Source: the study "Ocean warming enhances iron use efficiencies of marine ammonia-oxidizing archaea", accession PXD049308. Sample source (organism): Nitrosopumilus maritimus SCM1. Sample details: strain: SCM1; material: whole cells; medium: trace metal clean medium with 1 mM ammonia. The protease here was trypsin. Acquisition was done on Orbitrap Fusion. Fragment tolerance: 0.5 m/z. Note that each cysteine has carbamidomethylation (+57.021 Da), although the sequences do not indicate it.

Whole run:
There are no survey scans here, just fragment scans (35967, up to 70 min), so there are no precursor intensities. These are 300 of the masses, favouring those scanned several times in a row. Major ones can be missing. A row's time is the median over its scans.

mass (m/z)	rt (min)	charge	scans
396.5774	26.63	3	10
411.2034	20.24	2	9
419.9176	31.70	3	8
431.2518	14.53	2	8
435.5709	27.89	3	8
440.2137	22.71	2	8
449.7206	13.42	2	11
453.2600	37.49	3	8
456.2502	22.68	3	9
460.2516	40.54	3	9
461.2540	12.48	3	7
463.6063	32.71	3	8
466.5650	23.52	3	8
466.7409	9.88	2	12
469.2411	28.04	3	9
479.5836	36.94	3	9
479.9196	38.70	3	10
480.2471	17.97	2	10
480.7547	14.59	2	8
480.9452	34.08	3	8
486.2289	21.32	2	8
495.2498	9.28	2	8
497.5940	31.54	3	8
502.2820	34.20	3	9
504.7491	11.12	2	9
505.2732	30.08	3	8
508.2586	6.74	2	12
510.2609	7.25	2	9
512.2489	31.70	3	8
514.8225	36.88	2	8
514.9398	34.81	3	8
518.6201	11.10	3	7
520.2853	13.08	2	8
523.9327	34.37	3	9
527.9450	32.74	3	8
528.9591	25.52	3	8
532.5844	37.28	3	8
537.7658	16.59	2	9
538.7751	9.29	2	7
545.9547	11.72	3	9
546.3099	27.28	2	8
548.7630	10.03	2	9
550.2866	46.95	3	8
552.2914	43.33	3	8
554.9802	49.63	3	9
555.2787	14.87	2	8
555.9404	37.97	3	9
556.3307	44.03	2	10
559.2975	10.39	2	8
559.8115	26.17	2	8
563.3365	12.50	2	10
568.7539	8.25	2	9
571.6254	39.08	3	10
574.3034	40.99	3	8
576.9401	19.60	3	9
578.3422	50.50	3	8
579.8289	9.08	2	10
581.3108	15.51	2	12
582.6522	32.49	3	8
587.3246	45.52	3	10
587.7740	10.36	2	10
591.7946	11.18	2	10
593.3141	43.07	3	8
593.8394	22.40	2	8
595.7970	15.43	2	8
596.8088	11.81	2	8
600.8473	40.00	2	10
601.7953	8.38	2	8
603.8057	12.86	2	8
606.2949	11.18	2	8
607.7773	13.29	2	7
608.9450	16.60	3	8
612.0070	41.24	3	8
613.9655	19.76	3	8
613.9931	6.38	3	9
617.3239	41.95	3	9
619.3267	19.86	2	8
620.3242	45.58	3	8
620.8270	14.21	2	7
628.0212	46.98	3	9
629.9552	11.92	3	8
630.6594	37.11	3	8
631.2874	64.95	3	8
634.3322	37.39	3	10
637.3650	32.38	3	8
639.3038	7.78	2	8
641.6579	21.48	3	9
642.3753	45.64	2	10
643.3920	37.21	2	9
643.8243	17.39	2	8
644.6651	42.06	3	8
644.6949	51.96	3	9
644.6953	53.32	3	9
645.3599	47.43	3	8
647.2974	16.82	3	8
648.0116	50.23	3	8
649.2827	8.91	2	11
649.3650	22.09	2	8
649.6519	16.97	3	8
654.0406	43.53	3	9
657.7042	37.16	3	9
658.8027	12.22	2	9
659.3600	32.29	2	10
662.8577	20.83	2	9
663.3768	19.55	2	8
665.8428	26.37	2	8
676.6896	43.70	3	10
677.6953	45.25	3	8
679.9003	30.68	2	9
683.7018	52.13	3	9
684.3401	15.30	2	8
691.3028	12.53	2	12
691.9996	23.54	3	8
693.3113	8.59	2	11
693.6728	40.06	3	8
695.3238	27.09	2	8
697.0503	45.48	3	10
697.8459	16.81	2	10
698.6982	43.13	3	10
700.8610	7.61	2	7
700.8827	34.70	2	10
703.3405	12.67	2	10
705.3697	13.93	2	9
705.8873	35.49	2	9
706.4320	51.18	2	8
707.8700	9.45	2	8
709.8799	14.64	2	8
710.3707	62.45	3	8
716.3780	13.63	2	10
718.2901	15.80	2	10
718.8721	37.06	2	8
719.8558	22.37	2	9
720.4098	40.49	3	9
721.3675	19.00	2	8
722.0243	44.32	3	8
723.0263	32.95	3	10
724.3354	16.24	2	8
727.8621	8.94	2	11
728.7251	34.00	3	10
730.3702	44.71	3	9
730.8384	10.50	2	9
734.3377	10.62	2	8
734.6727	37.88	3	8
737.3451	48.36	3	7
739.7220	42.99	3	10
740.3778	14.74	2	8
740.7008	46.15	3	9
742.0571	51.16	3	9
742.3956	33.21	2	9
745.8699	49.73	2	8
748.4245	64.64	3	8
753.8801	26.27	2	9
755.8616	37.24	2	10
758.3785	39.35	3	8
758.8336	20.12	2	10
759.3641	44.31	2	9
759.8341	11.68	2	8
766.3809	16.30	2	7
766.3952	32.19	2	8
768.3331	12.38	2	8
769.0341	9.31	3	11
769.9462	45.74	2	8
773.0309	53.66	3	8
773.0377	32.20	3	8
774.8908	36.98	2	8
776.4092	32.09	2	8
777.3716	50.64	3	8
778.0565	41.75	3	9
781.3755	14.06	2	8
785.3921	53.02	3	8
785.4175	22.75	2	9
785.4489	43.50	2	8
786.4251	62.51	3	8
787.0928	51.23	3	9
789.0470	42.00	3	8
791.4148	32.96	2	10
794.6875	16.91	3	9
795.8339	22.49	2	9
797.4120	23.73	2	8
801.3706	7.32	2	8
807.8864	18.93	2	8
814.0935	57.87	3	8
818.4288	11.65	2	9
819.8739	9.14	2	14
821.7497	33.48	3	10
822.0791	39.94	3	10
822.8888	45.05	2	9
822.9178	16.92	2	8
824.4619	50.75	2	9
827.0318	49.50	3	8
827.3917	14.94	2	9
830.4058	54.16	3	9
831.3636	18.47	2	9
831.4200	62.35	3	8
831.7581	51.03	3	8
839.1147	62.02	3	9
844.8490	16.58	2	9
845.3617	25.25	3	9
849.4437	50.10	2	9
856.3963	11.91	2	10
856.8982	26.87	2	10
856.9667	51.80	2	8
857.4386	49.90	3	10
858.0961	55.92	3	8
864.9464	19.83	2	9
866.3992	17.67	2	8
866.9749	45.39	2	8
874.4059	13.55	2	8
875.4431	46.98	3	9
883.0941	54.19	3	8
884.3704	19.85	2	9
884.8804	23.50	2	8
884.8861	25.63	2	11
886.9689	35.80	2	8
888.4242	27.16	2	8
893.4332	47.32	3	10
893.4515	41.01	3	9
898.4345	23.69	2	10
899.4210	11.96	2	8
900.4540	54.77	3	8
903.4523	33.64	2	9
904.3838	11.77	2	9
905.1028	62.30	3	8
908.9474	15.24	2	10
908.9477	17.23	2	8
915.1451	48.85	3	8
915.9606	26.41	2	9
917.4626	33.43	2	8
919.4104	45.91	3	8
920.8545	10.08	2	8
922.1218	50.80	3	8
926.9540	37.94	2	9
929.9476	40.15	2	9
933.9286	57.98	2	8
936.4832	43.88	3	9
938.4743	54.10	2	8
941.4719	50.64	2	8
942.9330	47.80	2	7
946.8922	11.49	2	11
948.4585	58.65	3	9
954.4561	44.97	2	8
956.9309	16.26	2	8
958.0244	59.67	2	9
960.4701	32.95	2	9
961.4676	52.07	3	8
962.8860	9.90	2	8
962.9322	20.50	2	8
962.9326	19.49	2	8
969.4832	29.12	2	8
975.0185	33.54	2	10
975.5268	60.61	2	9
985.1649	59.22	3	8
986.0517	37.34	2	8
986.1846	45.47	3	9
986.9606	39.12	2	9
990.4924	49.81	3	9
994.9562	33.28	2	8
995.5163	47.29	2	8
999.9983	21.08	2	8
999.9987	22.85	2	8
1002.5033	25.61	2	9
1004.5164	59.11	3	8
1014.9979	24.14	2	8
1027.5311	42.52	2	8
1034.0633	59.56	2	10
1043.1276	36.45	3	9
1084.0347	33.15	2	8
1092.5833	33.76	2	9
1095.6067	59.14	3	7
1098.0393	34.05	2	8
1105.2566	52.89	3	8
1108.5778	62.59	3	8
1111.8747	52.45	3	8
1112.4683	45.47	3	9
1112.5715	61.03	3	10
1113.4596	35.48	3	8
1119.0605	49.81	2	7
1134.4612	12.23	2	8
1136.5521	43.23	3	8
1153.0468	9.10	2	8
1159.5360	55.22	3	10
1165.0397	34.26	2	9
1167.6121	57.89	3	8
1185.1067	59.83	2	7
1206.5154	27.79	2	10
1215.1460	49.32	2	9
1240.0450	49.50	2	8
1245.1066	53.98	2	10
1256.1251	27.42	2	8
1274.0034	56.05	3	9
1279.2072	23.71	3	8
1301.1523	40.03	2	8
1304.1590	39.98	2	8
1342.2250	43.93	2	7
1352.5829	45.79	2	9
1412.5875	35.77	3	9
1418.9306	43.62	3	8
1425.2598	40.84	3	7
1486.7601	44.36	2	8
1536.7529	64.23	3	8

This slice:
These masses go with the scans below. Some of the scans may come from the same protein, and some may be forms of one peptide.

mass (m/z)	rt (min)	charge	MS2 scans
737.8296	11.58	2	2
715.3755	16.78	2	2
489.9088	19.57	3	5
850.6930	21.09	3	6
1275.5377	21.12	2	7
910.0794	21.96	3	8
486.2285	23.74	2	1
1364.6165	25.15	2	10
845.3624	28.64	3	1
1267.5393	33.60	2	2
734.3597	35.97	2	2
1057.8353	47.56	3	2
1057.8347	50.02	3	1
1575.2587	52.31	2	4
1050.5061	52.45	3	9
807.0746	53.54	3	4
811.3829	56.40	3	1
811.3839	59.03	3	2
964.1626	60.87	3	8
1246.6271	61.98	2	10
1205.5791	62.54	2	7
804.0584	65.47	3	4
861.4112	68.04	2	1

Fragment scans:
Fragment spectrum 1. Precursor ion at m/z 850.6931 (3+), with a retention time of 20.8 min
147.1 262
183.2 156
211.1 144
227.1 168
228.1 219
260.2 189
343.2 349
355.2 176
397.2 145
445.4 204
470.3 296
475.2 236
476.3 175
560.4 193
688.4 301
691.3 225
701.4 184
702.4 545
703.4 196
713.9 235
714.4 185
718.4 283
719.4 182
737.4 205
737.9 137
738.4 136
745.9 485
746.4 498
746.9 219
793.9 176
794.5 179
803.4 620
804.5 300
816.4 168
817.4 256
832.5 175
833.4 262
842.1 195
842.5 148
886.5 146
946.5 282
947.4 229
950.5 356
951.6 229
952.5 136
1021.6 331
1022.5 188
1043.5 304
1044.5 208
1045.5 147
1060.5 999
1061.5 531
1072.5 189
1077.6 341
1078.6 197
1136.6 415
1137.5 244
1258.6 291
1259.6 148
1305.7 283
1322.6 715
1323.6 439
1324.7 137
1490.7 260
Top candidate: INDPDFDENPAGEDAM(+15.99)DQDNALK [99%]
Peak annotations:
147.1 y1
211.1 b2-NH3
228.1 b2
260.2 y2
343.2 b3
445.4 y4
560.4 y5
688.4 y6
702.4 b6
703.4 b6 13C
745.9 y14 2+
793.9 y15-H2O 2+
803.4 y7
804.5 y7 13C
817.4 b7
946.5 b8
950.5 y8
951.6 y8 13C
1021.6 y9
1022.5 y9 13C
1043.5 b9-NH3
1044.5 b9-NH3 13C
1060.5 b9
1061.5 b9 13C
1136.6 y10
1137.5 y10 13C
1322.6 y12
1323.6 y12 13C
1490.7 y14

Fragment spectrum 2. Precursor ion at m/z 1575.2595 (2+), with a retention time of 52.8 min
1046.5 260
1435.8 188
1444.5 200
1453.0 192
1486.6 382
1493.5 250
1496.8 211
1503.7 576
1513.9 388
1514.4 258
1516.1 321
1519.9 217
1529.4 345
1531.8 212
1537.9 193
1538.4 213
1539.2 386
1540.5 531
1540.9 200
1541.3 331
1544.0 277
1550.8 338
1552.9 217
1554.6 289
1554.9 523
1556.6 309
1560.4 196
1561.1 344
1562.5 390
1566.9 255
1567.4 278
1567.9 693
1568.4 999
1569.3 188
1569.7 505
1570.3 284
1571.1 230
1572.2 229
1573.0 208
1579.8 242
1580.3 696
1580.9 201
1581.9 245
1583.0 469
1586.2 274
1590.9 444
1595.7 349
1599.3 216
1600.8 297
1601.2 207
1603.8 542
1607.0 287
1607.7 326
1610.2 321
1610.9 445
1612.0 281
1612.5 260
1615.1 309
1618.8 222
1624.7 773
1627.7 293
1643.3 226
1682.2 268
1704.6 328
Top candidate: TVDAFGNSLDSVSVDQQVQISADLANGQDR [60%]
Peak annotations:
1046.5 y10
1496.8 y14-H2O
1618.8 b16-NH3

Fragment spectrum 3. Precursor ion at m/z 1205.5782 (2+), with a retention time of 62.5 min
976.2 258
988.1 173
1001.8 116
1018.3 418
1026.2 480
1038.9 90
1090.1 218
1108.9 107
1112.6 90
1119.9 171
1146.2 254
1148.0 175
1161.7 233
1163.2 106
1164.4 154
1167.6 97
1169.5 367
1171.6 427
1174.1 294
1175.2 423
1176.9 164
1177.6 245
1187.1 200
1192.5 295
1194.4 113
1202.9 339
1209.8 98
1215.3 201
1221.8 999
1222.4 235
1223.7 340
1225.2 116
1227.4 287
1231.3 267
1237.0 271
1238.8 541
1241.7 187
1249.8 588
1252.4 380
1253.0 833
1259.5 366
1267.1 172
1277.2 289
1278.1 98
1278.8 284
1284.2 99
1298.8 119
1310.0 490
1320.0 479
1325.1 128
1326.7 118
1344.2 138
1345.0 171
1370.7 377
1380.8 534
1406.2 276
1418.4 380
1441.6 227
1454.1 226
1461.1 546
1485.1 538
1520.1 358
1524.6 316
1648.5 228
Top candidate: SFGEMDEIAPDAGIFELDVNIK [60%]
Peak annotations:
1192.5 b11

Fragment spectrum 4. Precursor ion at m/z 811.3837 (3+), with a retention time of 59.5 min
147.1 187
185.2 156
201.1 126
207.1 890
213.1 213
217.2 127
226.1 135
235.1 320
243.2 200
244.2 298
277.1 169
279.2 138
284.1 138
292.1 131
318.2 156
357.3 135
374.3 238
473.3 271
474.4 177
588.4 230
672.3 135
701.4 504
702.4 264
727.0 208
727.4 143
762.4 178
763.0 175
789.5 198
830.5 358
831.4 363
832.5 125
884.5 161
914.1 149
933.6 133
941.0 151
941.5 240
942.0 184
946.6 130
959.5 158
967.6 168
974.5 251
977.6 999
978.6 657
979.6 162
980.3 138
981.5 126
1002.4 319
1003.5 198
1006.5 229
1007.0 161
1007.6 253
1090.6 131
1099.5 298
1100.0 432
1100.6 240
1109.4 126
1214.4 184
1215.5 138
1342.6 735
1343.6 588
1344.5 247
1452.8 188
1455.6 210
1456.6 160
Top candidate: unknown

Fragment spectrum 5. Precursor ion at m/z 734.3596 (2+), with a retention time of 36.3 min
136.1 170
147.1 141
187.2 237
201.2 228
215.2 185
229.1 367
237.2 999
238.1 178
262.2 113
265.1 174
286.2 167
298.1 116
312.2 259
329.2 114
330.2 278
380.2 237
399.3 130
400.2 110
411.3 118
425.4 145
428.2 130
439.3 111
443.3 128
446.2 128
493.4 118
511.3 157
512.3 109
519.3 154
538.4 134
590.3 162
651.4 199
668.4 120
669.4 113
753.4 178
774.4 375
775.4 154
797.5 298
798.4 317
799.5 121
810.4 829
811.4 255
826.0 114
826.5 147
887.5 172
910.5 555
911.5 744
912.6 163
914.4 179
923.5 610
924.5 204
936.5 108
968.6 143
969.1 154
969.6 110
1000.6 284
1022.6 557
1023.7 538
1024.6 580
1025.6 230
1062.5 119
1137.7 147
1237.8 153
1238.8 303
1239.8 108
Top candidate: GSDSVVLGYAGASER [90%]
Peak annotations:
136.1 Imm-Y
286.2 y2-H2O
329.2 b4-H2O
428.2 b5-H2O
446.2 b5
519.3 y5
590.3 y6
753.4 y7
810.4 y8
811.4 y8 13C
923.5 y9
924.5 y9 13C
1022.6 y10

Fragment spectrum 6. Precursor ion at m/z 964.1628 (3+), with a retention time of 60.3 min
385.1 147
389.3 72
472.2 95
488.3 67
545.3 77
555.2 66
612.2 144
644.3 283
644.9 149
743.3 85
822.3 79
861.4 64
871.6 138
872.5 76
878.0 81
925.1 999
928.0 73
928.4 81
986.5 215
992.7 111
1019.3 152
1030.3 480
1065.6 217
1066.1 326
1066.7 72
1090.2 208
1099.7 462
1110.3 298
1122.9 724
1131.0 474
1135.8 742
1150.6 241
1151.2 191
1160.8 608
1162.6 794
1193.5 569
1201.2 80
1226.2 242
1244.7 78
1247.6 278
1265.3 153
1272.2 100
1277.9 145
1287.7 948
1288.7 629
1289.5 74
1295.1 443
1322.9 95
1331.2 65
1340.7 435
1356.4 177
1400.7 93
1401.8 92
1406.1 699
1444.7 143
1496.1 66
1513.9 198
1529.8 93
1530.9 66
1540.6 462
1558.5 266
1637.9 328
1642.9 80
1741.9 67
Top candidate: ETGDSTGIFQIVIEIPESLSNDKLER [90%]
Peak annotations:
385.1 b4-H2O
472.2 b5-H2O
545.3 y4
644.3 y11 2+
743.3 b8-H2O
822.3 y14 2+
861.4 y7
871.6 y15 2+
928.4 y16 2+
1019.3 b10-NH3
1065.6 y18 2+
1150.6 y20 2+
1201.2 y21 2+
1244.7 y22 2+
1287.7 y11
1288.7 y11 13C
1400.7 y12
1401.8 y12 13C
1529.8 y13
1530.9 y13 13C
1642.9 y14
1741.9 y15

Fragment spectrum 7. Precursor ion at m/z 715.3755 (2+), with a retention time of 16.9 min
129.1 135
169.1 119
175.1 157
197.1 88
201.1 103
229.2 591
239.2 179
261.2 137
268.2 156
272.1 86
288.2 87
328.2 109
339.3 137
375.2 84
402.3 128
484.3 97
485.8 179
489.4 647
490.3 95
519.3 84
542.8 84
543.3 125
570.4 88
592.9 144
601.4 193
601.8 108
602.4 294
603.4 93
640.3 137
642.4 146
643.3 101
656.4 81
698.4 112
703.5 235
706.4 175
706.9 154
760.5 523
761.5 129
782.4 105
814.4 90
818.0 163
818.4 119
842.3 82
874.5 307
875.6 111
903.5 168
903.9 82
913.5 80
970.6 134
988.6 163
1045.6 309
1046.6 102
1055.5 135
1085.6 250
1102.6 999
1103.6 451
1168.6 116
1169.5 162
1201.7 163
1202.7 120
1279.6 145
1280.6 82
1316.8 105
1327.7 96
Top candidate: IDVGGNNGTISNIR [99%]
Peak annotations:
175.1 y1
201.1 a2
229.2 b2
288.2 y2
328.2 b3
402.3 y3
489.4 y4
490.3 y4 13C
601.4 y12 2+
602.4 y5
603.4 y5 13C
642.4 a7
703.5 y6
706.4 parent-H2O 2+
760.5 y7
761.5 y7 13C
874.5 y8
875.6 y8 13C
913.5 a10
970.6 y9-H2O
988.6 y9
1045.6 y10
1046.6 y10 13C
1085.6 y11-NH3
1102.6 y11
1103.6 y11 13C
1201.7 y12
1202.7 y12 13C
1316.8 y13

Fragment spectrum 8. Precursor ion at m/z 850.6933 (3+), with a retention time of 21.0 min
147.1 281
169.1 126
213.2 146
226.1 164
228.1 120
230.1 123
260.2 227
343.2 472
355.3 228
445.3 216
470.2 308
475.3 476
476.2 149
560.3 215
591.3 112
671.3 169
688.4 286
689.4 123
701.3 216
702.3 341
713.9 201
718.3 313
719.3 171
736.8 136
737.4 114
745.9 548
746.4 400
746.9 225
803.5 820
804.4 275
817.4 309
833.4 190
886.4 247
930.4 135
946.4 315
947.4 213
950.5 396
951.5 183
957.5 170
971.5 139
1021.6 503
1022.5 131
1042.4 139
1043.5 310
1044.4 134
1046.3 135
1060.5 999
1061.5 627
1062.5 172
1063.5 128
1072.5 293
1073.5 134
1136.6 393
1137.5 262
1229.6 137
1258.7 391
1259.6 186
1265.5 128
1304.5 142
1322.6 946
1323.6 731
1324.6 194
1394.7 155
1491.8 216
The same precursor as scan 1 and at about the same time. The peaks in common include that scan's y5, y6, y7, y8, y9, y10, y12 and y14 2+.
Top candidate: INDPDFDENPAGEDAM(+15.99)DQDNALK [99%]
Peak annotations:
147.1 y1
228.1 b2
260.2 y2
343.2 b3
445.3 y4
560.3 y5
671.3 y6-NH3
688.4 y6
689.4 y6 13C
702.3 b6
736.8 y14-H2O 2+
745.9 y14 2+
803.5 y7
804.4 y7 13C
817.4 b7
946.4 b8
947.4 b8 13C
950.5 y8
951.5 y8 13C
1021.6 y9
1022.5 y9 13C
1042.4 b9-H2O
1060.5 b9
1061.5 b9 13C
1136.6 y10
1137.5 y10 13C
1265.5 y11
1322.6 y12
1323.6 y12 13C

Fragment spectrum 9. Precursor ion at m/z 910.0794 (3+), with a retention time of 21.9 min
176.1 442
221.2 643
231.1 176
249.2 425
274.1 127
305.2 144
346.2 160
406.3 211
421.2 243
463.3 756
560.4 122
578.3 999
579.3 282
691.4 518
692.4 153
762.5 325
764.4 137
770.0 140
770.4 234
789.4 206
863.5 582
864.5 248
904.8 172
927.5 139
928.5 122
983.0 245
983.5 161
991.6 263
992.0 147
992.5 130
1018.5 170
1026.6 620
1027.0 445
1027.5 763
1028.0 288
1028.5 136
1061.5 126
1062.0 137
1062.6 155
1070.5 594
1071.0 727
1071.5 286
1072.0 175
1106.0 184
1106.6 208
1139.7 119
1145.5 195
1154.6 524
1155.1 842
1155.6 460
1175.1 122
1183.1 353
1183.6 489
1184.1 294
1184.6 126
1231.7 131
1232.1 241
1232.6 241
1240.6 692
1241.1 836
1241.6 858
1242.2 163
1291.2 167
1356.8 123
Top candidate: FTDGPASAQCNSHDTLYTALDGTTGK [99%]
Peak annotations:
221.2 a2
231.1 b2-H2O
249.2 b2
305.2 y3
346.2 b3-H2O or y7 2+
406.3 y4
421.2 b4
463.3 y5
560.4 y6-H2O
578.3 y6
579.3 y6 13C
691.4 y7
692.4 y7 13C
762.5 y8
789.4 y23 3+
863.5 y9
864.5 y9 13C
927.5 y17 2+
991.6 y18 2+
1026.6 y10
1027.0 y19 2+
1061.5 y20-H2O 2+
1070.5 y20 2+
1106.0 y21 2+
1139.7 y11
1145.5 y22-H2O 2+
1154.6 y22 2+
1183.1 y23 2+
1231.7 y24-H2O 2+
1240.6 y24 2+ or y12
1291.2 y25 2+

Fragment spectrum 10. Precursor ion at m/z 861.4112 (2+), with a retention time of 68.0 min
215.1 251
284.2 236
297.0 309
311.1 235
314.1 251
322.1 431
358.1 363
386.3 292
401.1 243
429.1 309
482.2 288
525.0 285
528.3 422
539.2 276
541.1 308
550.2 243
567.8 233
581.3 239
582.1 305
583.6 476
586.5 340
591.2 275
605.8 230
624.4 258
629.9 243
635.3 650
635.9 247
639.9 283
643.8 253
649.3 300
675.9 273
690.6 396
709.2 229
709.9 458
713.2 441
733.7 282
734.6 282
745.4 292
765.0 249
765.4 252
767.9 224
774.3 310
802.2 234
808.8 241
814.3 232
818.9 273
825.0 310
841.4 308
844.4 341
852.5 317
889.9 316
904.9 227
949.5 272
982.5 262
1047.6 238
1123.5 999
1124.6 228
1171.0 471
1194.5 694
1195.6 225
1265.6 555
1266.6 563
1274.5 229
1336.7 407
Top candidate: GVTGAAAAFDPEPTDFR [90%]
Peak annotations:
322.1 y2
386.3 b5
528.3 b7
581.3 b8-H2O
635.3 y5
852.5 parent-H2O 2+
1123.5 y9
1124.6 y9 13C
1194.5 y10
1195.6 y10 13C
1265.6 y11
1336.7 y12

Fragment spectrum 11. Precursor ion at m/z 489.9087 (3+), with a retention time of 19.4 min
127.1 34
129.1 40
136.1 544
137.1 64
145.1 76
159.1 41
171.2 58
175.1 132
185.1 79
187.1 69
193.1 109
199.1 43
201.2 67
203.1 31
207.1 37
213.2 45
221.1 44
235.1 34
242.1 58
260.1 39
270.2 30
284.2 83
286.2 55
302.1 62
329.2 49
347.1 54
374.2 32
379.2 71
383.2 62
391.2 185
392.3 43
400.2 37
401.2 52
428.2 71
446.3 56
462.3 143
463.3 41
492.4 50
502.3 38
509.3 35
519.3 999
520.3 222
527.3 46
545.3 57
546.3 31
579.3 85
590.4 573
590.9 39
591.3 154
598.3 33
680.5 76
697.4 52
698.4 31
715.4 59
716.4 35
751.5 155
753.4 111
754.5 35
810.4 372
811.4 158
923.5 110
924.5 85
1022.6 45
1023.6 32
Same neutral mass as scan 5, in a different charge state, but 17 min earlier. Recurring here: that scan's b5, y5, y6, y7, y8, y9 and y10.
Top candidate: GSDSVVLGYAGASER [99%]
Peak annotations:
136.1 Imm-Y
145.1 b2
175.1 y1
242.1 b3-H2O
260.1 b3
286.2 y2-H2O
329.2 b4-H2O
347.1 b4
374.2 y3-NH3
391.2 y3
392.3 y3 13C
428.2 b5-H2O
446.3 b5
462.3 y4
463.3 y4 13C
502.3 y5-NH3
519.3 y5
520.3 y5 13C
527.3 b6-H2O
545.3 b6
590.4 y6
715.4 b8
716.4 b8 13C
753.4 y7
754.5 y7 13C
810.4 y8
811.4 y8 13C
923.5 y9
1022.6 y10
1023.6 y10 13C

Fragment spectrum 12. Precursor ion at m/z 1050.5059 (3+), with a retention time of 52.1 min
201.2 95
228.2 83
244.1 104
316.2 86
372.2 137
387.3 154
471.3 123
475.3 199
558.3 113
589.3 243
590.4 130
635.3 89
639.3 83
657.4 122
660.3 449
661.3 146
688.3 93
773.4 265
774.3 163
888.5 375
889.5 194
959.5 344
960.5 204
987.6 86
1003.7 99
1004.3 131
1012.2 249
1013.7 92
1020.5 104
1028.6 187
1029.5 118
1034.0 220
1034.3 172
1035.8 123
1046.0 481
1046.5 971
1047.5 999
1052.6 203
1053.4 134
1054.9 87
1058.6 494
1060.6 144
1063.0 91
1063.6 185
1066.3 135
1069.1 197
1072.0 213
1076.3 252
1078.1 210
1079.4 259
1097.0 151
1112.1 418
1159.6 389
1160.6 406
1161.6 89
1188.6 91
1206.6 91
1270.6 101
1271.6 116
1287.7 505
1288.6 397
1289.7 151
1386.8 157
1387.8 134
Top candidate: TVDAFGNSLDSVSVDQQVQISADLANGQDR [99%]
Peak annotations:
201.2 b2
316.2 b3
387.3 b4
475.3 y4
589.3 y5
660.3 y6
661.3 y6 13C
773.4 y7
774.3 y7 13C
888.5 y8
889.5 y8 13C
959.5 y9
960.5 y9 13C
1020.5 b10
1046.5 y10
1052.6 b20 2+
1159.6 y11
1188.6 b12-H2O
1206.6 b12
1270.6 y12-NH3
1287.7 y12
1288.6 y12 13C
1386.8 y13
1387.8 y13 13C

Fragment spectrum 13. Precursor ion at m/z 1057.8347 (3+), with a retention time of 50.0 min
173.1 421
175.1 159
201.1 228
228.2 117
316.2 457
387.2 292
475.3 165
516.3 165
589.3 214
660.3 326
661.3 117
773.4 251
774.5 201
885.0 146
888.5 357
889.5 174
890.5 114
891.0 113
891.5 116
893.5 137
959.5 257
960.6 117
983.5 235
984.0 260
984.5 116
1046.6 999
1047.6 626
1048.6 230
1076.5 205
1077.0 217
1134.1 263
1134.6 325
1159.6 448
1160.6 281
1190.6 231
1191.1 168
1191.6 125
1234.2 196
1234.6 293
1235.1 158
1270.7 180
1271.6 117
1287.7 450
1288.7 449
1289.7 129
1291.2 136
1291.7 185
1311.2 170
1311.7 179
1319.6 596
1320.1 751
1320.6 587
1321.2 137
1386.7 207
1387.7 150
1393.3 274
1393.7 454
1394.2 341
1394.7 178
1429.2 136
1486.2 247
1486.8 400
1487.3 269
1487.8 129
Top candidate: unknown

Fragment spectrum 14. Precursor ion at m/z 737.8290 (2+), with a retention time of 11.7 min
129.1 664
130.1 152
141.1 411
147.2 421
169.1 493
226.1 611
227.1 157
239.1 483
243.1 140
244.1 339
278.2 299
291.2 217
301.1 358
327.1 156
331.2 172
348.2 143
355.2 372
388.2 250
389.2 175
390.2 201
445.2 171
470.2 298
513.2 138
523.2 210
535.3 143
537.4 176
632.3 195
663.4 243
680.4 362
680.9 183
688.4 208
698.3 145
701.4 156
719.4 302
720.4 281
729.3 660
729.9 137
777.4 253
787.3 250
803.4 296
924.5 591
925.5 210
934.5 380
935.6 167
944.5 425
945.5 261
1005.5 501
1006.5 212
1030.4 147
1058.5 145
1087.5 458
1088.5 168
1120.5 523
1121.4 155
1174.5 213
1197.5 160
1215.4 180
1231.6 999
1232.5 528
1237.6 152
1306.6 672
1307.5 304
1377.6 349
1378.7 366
Relative to scan 1, the neutral mass is about 1075.41 Da lighter. The peaks in common include that scan's y1, y4, y6 and y7.
Top candidate: PAGEDAMDQDNALK [99%]
Peak annotations:
129.1 y1-H2O
141.1 a2
147.2 y1
169.1 b2
226.1 b3
243.1 y2-NH3
327.1 a4
331.2 y3
355.2 b4
445.2 y4
470.2 b5
513.2 a6
523.2 b6-H2O
688.4 y6
787.3 b8
803.4 y7
934.5 y8
935.6 y8 13C
1005.5 y9
1006.5 y9 13C
1030.4 b10
1120.5 y10
1121.4 y10 13C
1197.5 b12-H2O
1215.4 b12
1306.6 y12
1307.5 y12 13C
1377.6 y13
1378.7 y13 13C

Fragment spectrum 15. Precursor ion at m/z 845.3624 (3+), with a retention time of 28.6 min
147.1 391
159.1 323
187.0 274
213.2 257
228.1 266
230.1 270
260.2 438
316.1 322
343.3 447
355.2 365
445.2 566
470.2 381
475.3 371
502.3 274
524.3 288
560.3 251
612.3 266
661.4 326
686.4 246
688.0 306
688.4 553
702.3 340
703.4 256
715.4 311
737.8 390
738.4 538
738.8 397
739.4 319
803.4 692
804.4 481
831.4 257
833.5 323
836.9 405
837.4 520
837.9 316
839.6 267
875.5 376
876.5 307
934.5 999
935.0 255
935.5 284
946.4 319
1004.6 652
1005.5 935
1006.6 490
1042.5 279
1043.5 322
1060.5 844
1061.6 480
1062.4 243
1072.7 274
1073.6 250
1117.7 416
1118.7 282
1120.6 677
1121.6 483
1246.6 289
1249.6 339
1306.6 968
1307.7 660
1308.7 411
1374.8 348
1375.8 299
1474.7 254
Against scan 1, this peptide measures about 15.99 Da lighter. Shared peaks include that scan's b8, b9, y1, y2, y4, y5, y6 and y7. Moved by the same mass: scan 1's y8 to 934.5, y9 to 1005.5, y10 to 1120.6, y12 to 1306.6, y14 to 1474.7.
Top candidate: INDPDFDENPAGEDAMDQDNALK [99%]
Peak annotations:
147.1 y1
228.1 b2
260.2 y2
343.3 b3
445.2 y4
560.3 y5
688.4 y6
702.3 b6
737.8 y14 2+
803.4 y7
839.6 parent-H2O 3+
934.5 y8
946.4 b8
1005.5 y9
1006.6 y9 13C
1042.5 b9-H2O
1043.5 b9-NH3
1060.5 b9
1061.6 b9 13C
1120.6 y10
1121.6 y10 13C
1249.6 y11
1306.6 y12
1307.7 y12 13C
1474.7 y14

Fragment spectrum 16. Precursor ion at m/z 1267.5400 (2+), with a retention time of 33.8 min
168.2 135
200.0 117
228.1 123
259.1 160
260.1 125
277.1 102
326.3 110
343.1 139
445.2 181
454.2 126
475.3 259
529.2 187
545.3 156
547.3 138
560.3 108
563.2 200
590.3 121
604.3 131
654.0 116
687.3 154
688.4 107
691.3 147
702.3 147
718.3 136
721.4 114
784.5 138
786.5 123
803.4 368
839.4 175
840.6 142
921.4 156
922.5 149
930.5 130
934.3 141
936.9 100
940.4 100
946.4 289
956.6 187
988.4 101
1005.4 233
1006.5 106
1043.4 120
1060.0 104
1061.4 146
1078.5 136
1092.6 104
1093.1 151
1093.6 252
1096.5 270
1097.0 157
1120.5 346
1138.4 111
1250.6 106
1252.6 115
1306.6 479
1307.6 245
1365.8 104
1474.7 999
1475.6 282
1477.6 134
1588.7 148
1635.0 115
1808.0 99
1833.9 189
Same neutral mass as scan 15, in a different charge state, but 5 min later. Recurring here: that scan's y5, y6, y7, y8, y9, y10, y12 and y14.
Top candidate: INDPDFDENPAGEDAMDQDNALK [99%]
Peak annotations:
200.0 a2
228.1 b2
326.3 b3-NH3
343.1 b3
445.2 y4
560.3 y5
654.0 y12 2+
688.4 y6
702.3 b6
803.4 y7
934.3 y8
946.4 b8
988.4 y9-NH3
1005.4 y9
1006.5 y9 13C
1043.4 b9-NH3
1096.5 y20 2+
1120.5 y10
1306.6 y12
1307.6 y12 13C
1474.7 y14
1475.6 y14 13C
1588.7 y15

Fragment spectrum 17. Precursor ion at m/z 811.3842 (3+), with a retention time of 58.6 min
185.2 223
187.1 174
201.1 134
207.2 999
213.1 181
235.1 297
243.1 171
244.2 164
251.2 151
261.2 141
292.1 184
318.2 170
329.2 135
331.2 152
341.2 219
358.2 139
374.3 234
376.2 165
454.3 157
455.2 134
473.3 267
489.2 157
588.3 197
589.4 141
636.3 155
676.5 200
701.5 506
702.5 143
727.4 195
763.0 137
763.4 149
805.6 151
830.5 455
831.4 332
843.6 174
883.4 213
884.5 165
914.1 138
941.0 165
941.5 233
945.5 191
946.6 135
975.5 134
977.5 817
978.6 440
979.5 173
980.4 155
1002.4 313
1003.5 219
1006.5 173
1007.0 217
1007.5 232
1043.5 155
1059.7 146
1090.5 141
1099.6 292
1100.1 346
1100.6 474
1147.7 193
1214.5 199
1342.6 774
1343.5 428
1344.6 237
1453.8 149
Top candidate: SFGEMDEIAPDAGIFELDVNIK with a sodium ion in place of a proton (+21.982 Da); the site is not settled [90%]
Peak annotations:
207.2 a2
235.1 b2
292.1 b3
374.3 y3
473.3 y4
588.3 y5
701.5 y6
702.5 y6 13C
805.6 parent-H2O 3+
830.5 y7
883.4 y16 2+
914.1 b17-H2O 2+
941.0 y17 2+
977.5 y8
978.6 y8 13C
1006.5 y18 2+
1090.5 y9 or y20-H2O 2+
1099.6 y20 2+
1147.7 y10
1214.5 b11
1342.6 b13
1343.5 b13 13C

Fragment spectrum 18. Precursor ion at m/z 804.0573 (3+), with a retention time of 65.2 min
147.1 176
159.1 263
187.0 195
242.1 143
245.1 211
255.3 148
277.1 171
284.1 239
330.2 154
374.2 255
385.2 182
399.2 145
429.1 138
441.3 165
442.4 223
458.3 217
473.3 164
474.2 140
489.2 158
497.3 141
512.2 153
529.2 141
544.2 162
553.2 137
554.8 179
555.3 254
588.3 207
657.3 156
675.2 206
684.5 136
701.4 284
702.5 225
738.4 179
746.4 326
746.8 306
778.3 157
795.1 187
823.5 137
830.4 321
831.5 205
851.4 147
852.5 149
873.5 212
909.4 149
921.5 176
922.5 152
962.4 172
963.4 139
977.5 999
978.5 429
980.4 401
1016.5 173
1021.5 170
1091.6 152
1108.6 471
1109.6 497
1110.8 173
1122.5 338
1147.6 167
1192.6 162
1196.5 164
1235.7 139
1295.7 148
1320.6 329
Relative to scan 17, this peptide measures about 21.98 Da lighter. Shared peaks include scan 17's y3, y4, y5, y6, y7, y8 and y10. Moved by the same mass: that scan's b13 to 1320.6.
Top candidate: SFGEMDEIAPDAGIFELDVNIK [99%]
Peak annotations:
147.1 y1
374.2 y3
473.3 y4
489.2 y8 2+
588.3 y5
701.4 y6
778.3 b7-H2O
830.4 y7
831.5 y7 13C
909.4 b8
962.4 b9-H2O
977.5 y8
978.5 y8 13C
980.4 b9
1147.6 y10
1320.6 b13

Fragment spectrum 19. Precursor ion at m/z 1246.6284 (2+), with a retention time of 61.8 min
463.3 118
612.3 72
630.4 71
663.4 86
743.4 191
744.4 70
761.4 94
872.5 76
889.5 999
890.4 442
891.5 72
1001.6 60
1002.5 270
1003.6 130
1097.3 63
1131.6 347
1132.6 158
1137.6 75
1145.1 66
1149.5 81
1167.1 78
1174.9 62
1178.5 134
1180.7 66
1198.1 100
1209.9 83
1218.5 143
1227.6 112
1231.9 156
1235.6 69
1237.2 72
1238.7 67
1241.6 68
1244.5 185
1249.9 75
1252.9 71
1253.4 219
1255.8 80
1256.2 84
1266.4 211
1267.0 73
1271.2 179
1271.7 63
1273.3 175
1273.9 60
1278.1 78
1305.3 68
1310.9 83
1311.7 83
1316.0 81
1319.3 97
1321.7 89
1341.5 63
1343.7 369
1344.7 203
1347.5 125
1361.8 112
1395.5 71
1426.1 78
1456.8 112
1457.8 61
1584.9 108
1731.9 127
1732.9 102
Against scan 6, the neutral mass is about 398.22 Da lighter. Shifted by that mass: scan 6's y7 to 463.3 (y4 here), y11 to 889.5 (y8 here), y12 to 1002.5 (y9 here), y13 to 1131.6 (y10 here), y15 to 1343.7 (y12 here).
Top candidate: ETGDSTGIFQIVIEIPESLSNDK [99%]
Peak annotations:
463.3 y4
630.4 b7-H2O
663.4 y6
743.4 b8-H2O
744.4 b8-H2O 13C
761.4 b8
872.5 y8-NH3
889.5 y8
890.4 y8 13C
1002.5 y9
1003.6 y9 13C
1131.6 y10
1132.6 y10 13C
1149.5 b11
1227.6 y11-NH3
1343.7 y12
1361.8 b13
1456.8 y13
1457.8 y13 13C
1584.9 y14
1731.9 y15
1732.9 y15 13C

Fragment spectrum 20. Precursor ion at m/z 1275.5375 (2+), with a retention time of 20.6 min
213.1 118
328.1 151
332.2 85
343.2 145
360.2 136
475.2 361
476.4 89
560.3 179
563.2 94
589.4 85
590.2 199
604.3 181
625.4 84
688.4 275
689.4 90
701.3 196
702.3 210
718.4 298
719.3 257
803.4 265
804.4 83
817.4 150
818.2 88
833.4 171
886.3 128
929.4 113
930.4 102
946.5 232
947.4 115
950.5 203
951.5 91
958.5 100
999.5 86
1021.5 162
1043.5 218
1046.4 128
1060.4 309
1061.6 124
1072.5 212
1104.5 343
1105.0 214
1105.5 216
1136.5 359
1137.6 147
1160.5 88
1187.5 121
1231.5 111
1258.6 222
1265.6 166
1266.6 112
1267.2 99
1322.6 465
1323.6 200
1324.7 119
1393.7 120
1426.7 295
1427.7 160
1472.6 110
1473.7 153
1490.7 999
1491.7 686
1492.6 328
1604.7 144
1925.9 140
Same neutral mass as scan 8, at another charge and at about the same time. Recurring here: that scan's y5, y6, y7, y8, y9, y10, y11 and y12.
Top candidate: INDPDFDENPAGEDAM(+15.99)DQDNALK [99%]
Peak annotations:
343.2 b3
560.3 y5
688.4 y6
689.4 y6 13C
702.3 b6
803.4 y7
804.4 y7 13C
817.4 b7
818.2 b7 13C
929.4 b8-NH3
946.5 b8
947.4 b8 13C
950.5 y8
951.5 y8 13C
1021.5 y9
1043.5 b9-NH3
1060.4 b9
1061.6 b9 13C
1104.5 y20 2+
1136.5 y10
1137.6 y10 13C
1265.6 y11
1322.6 y12
1323.6 y12 13C
1393.7 y13
1472.6 y14-H2O
1473.7 y14-NH3
1490.7 y14
1491.7 y14 13C
1604.7 y15

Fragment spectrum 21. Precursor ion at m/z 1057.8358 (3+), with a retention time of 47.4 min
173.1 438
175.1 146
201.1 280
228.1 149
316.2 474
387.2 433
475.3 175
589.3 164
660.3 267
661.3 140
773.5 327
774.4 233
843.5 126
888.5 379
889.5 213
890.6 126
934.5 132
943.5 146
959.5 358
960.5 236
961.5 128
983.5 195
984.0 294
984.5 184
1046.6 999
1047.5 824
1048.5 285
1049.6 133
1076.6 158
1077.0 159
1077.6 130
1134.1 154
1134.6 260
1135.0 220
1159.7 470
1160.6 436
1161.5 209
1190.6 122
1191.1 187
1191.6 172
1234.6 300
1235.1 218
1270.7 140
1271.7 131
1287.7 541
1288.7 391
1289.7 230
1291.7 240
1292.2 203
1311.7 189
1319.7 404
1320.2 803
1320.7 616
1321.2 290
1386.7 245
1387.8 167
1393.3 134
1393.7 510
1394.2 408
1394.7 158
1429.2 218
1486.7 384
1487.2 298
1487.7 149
Top candidate: unidentified

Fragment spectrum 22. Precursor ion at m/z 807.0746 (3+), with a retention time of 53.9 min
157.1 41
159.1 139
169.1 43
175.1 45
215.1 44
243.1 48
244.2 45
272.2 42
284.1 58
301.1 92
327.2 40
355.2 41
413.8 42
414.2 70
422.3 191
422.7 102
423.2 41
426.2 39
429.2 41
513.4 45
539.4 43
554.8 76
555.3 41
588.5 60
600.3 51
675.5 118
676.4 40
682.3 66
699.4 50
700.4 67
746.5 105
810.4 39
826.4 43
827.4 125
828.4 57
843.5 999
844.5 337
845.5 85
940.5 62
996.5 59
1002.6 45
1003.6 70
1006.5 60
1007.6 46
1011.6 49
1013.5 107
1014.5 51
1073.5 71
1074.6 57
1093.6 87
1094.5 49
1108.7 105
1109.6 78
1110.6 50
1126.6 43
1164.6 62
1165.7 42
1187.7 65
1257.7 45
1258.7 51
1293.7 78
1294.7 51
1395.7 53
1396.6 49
Top candidate: WNIGEVQWLEASYPASGTGVVR [99%]
Peak annotations:
157.1 y1-H2O
159.1 Imm-W
175.1 y1
284.1 b2-NH3
301.1 b2
414.2 b3
422.3 y9 2+
513.4 y5-H2O
588.5 y6
600.3 b5
675.5 y7
676.4 y7 13C
682.3 b6-NH3
699.4 b6
746.5 y8
810.4 b7-NH3
826.4 y9-NH3
827.4 b7
828.4 b7 13C
843.5 y9
844.5 y9 13C
996.5 b8-NH3
1003.6 y19 2+
1006.5 y10
1007.6 y10 13C
1013.5 b8
1014.5 b8 13C
1073.5 b20 2+
1093.6 y11
1094.5 y11 13C
1126.6 b9
1164.6 y12
1165.7 y12 13C
1293.7 y13
1294.7 y13 13C
1395.7 b12-H2O

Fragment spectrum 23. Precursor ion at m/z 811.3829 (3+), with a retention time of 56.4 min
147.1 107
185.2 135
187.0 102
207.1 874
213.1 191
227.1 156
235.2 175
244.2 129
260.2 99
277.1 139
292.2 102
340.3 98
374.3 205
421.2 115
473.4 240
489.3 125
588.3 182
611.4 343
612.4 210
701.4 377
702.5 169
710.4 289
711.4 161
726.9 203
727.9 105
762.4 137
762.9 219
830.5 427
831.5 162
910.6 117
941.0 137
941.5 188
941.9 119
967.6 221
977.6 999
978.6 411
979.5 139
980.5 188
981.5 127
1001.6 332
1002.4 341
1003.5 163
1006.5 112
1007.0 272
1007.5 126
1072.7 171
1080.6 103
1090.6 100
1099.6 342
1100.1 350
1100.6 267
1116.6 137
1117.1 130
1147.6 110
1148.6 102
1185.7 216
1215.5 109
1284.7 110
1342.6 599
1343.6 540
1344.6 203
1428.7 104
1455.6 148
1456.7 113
Same precursor as scan 17, but 2 min earlier. The peaks in common include scan 17's y5, y6, y7, y8, y10, y17 2+, y18 2+ and y20 2+.
Top candidate: SFGEMDEIAPDAGIFELDVNIK + a sodium ion in place of a proton (+21.982 Da) (site open) [90%]
Peak annotations:
147.1 y1
207.1 a2
235.2 b2
260.2 y2
292.2 b3
374.3 y3
421.2 b4
473.4 y4
489.3 y8 2+
588.3 y5
701.4 y6
702.5 y6 13C
726.9 y13 2+
762.4 y14 2+
830.5 y7
831.5 y7 13C
941.0 y17 2+
977.6 y8
978.6 y8 13C
980.5 b9
981.5 b9 13C
1006.5 y18 2+
1072.7 y9-H2O
1090.6 y9
1099.6 y20 2+
1147.6 y10
1342.6 b13
1343.6 b13 13C
1455.6 b14
1456.7 b14 13C

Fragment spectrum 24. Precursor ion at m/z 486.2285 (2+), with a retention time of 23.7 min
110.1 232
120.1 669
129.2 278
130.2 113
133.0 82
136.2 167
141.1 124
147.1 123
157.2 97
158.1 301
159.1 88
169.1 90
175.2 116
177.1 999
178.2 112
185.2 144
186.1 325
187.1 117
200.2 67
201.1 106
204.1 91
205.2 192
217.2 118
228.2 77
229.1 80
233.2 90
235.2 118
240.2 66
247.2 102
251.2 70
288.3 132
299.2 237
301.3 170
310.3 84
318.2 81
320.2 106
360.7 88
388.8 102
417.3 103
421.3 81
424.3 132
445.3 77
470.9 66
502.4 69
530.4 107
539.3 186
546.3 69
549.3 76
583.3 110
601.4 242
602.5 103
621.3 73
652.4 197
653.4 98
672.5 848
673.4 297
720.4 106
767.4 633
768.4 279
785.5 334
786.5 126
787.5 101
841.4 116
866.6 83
Top candidate: GFDLDNYK [99%]
Peak annotations:
120.1 Imm-F
129.2 y1-H2O
136.2 Imm-Y
147.1 y1
177.1 a2
205.2 b2
310.3 y2
320.2 b3
424.3 y3
539.3 y4
652.4 y5
653.4 y5 13C
767.4 y6
768.4 y6 13C

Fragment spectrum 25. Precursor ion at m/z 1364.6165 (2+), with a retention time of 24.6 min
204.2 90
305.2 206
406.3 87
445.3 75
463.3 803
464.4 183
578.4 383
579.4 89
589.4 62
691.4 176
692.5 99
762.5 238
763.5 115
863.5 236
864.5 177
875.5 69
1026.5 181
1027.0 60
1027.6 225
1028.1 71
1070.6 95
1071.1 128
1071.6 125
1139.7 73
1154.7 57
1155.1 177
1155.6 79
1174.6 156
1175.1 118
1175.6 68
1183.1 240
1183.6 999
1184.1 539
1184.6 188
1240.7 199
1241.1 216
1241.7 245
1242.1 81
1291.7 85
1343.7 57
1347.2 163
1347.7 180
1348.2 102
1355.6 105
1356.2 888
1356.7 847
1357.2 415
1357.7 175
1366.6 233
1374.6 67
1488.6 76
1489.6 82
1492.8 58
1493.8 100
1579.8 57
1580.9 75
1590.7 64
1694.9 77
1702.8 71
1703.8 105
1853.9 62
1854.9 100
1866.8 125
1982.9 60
The same neutral mass as scan 9, at another charge, but 3 min later. Shared peaks include scan 9's y8, y9, y10, y11, y19 2+, y20 2+, y22 2+ and y23 2+.
Top candidate: FTDGPASAQCNSHDTLYTALDGTTGK [99%]
Peak annotations:
204.2 y2
305.2 y3
406.3 y4
445.3 y5-H2O
463.3 y5
464.4 y5 13C
578.4 y6
579.4 y6 13C
589.4 b6
691.4 y7
692.5 y7 13C
762.5 y8
763.5 y8 13C
863.5 y9
875.5 b9
1026.5 y10
1027.0 y19 2+
1070.6 y20 2+
1139.7 y11
1154.7 y22 2+
1183.1 y23 2+
1240.7 y12
1488.6 b14
1489.6 b14 13C
1492.8 y14
1579.8 y15
1702.8 b16
1853.9 y17

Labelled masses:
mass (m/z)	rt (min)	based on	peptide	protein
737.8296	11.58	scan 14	PAGEDAMDQDNALK	Uncharacterized protein (A9A4Y9)
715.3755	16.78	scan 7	IDVGGNNGTISNIR	Uncharacterized protein (A9A4Y9)
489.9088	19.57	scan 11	GSDSVVLGYAGASER	Uncharacterized protein (A9A4Y9)
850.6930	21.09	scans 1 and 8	INDPDFDENPAGEDAM(+15.99)DQDNALK	Uncharacterized protein (A9A4Y9)
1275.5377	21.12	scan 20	INDPDFDENPAGEDAM(+15.99)DQDNALK	Uncharacterized protein (A9A4Y9)
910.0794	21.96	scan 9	FTDGPASAQCNSHDTLYTALDGTTGK	Uncharacterized protein (A9A4Y9)
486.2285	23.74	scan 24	GFDLDNYK	Uncharacterized protein (A9A4Y9)
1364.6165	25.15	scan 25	FTDGPASAQCNSHDTLYTALDGTTGK	Uncharacterized protein (A9A4Y9)
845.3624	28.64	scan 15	INDPDFDENPAGEDAMDQDNALK	Uncharacterized protein (A9A4Y9)
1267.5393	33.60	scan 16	INDPDFDENPAGEDAMDQDNALK	Uncharacterized protein (A9A4Y9)
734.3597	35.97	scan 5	GSDSVVLGYAGASER	Uncharacterized protein (A9A4Y9)
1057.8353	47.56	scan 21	unassigned	-
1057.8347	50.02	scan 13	unassigned	-
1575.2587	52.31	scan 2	TVDAFGNSLDSVSVDQQVQISADLANGQDR (uncertain)	Uncharacterized protein (A9A4Y9), if the peptide is right
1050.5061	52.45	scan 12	TVDAFGNSLDSVSVDQQVQISADLANGQDR	Uncharacterized protein (A9A4Y9)
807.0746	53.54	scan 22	WNIGEVQWLEASYPASGTGVVR	Uncharacterized protein (A9A4Y9)
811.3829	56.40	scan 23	SFGEMDEIAPDAGIFELDVNIK plus a sodium ion in place of a proton (+21.982 Da), site not determined	Uncharacterized protein (A9A4Y9)
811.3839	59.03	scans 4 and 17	SFGEMDEIAPDAGIFELDVNIK plus a sodium ion in place of a proton (+21.982 Da), site not determined	Uncharacterized protein (A9A4Y9)
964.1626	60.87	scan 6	ETGDSTGIFQIVIEIPESLSNDKLER	Uncharacterized protein (A9A4Y9)
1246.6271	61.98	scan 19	ETGDSTGIFQIVIEIPESLSNDK	Uncharacterized protein (A9A4Y9)
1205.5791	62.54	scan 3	SFGEMDEIAPDAGIFELDVNIK (uncertain)	Uncharacterized protein (A9A4Y9), if the peptide is right
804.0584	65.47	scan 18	SFGEMDEIAPDAGIFELDVNIK	Uncharacterized protein (A9A4Y9)
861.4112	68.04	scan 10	GVTGAAAAFDPEPTDFR	Uncharacterized protein (A9A4Y9)

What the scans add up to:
- Scans 1, 5, 6, 7, 8, 9, 10, 11, 12, 14, 15, 16, 17, 18, 19, 20, 22, 23, 24 and 25: 12 peptides of Uncharacterized protein (Nmar_1547, A9A4Y9). These scans cover residues 1075-1097, 1103-1117, 1121-1182, 1288-1330, 1415-1422, 1498-1519 and 1631-1660 of its 1734 residues. Scans 2 and 3 may belong here too.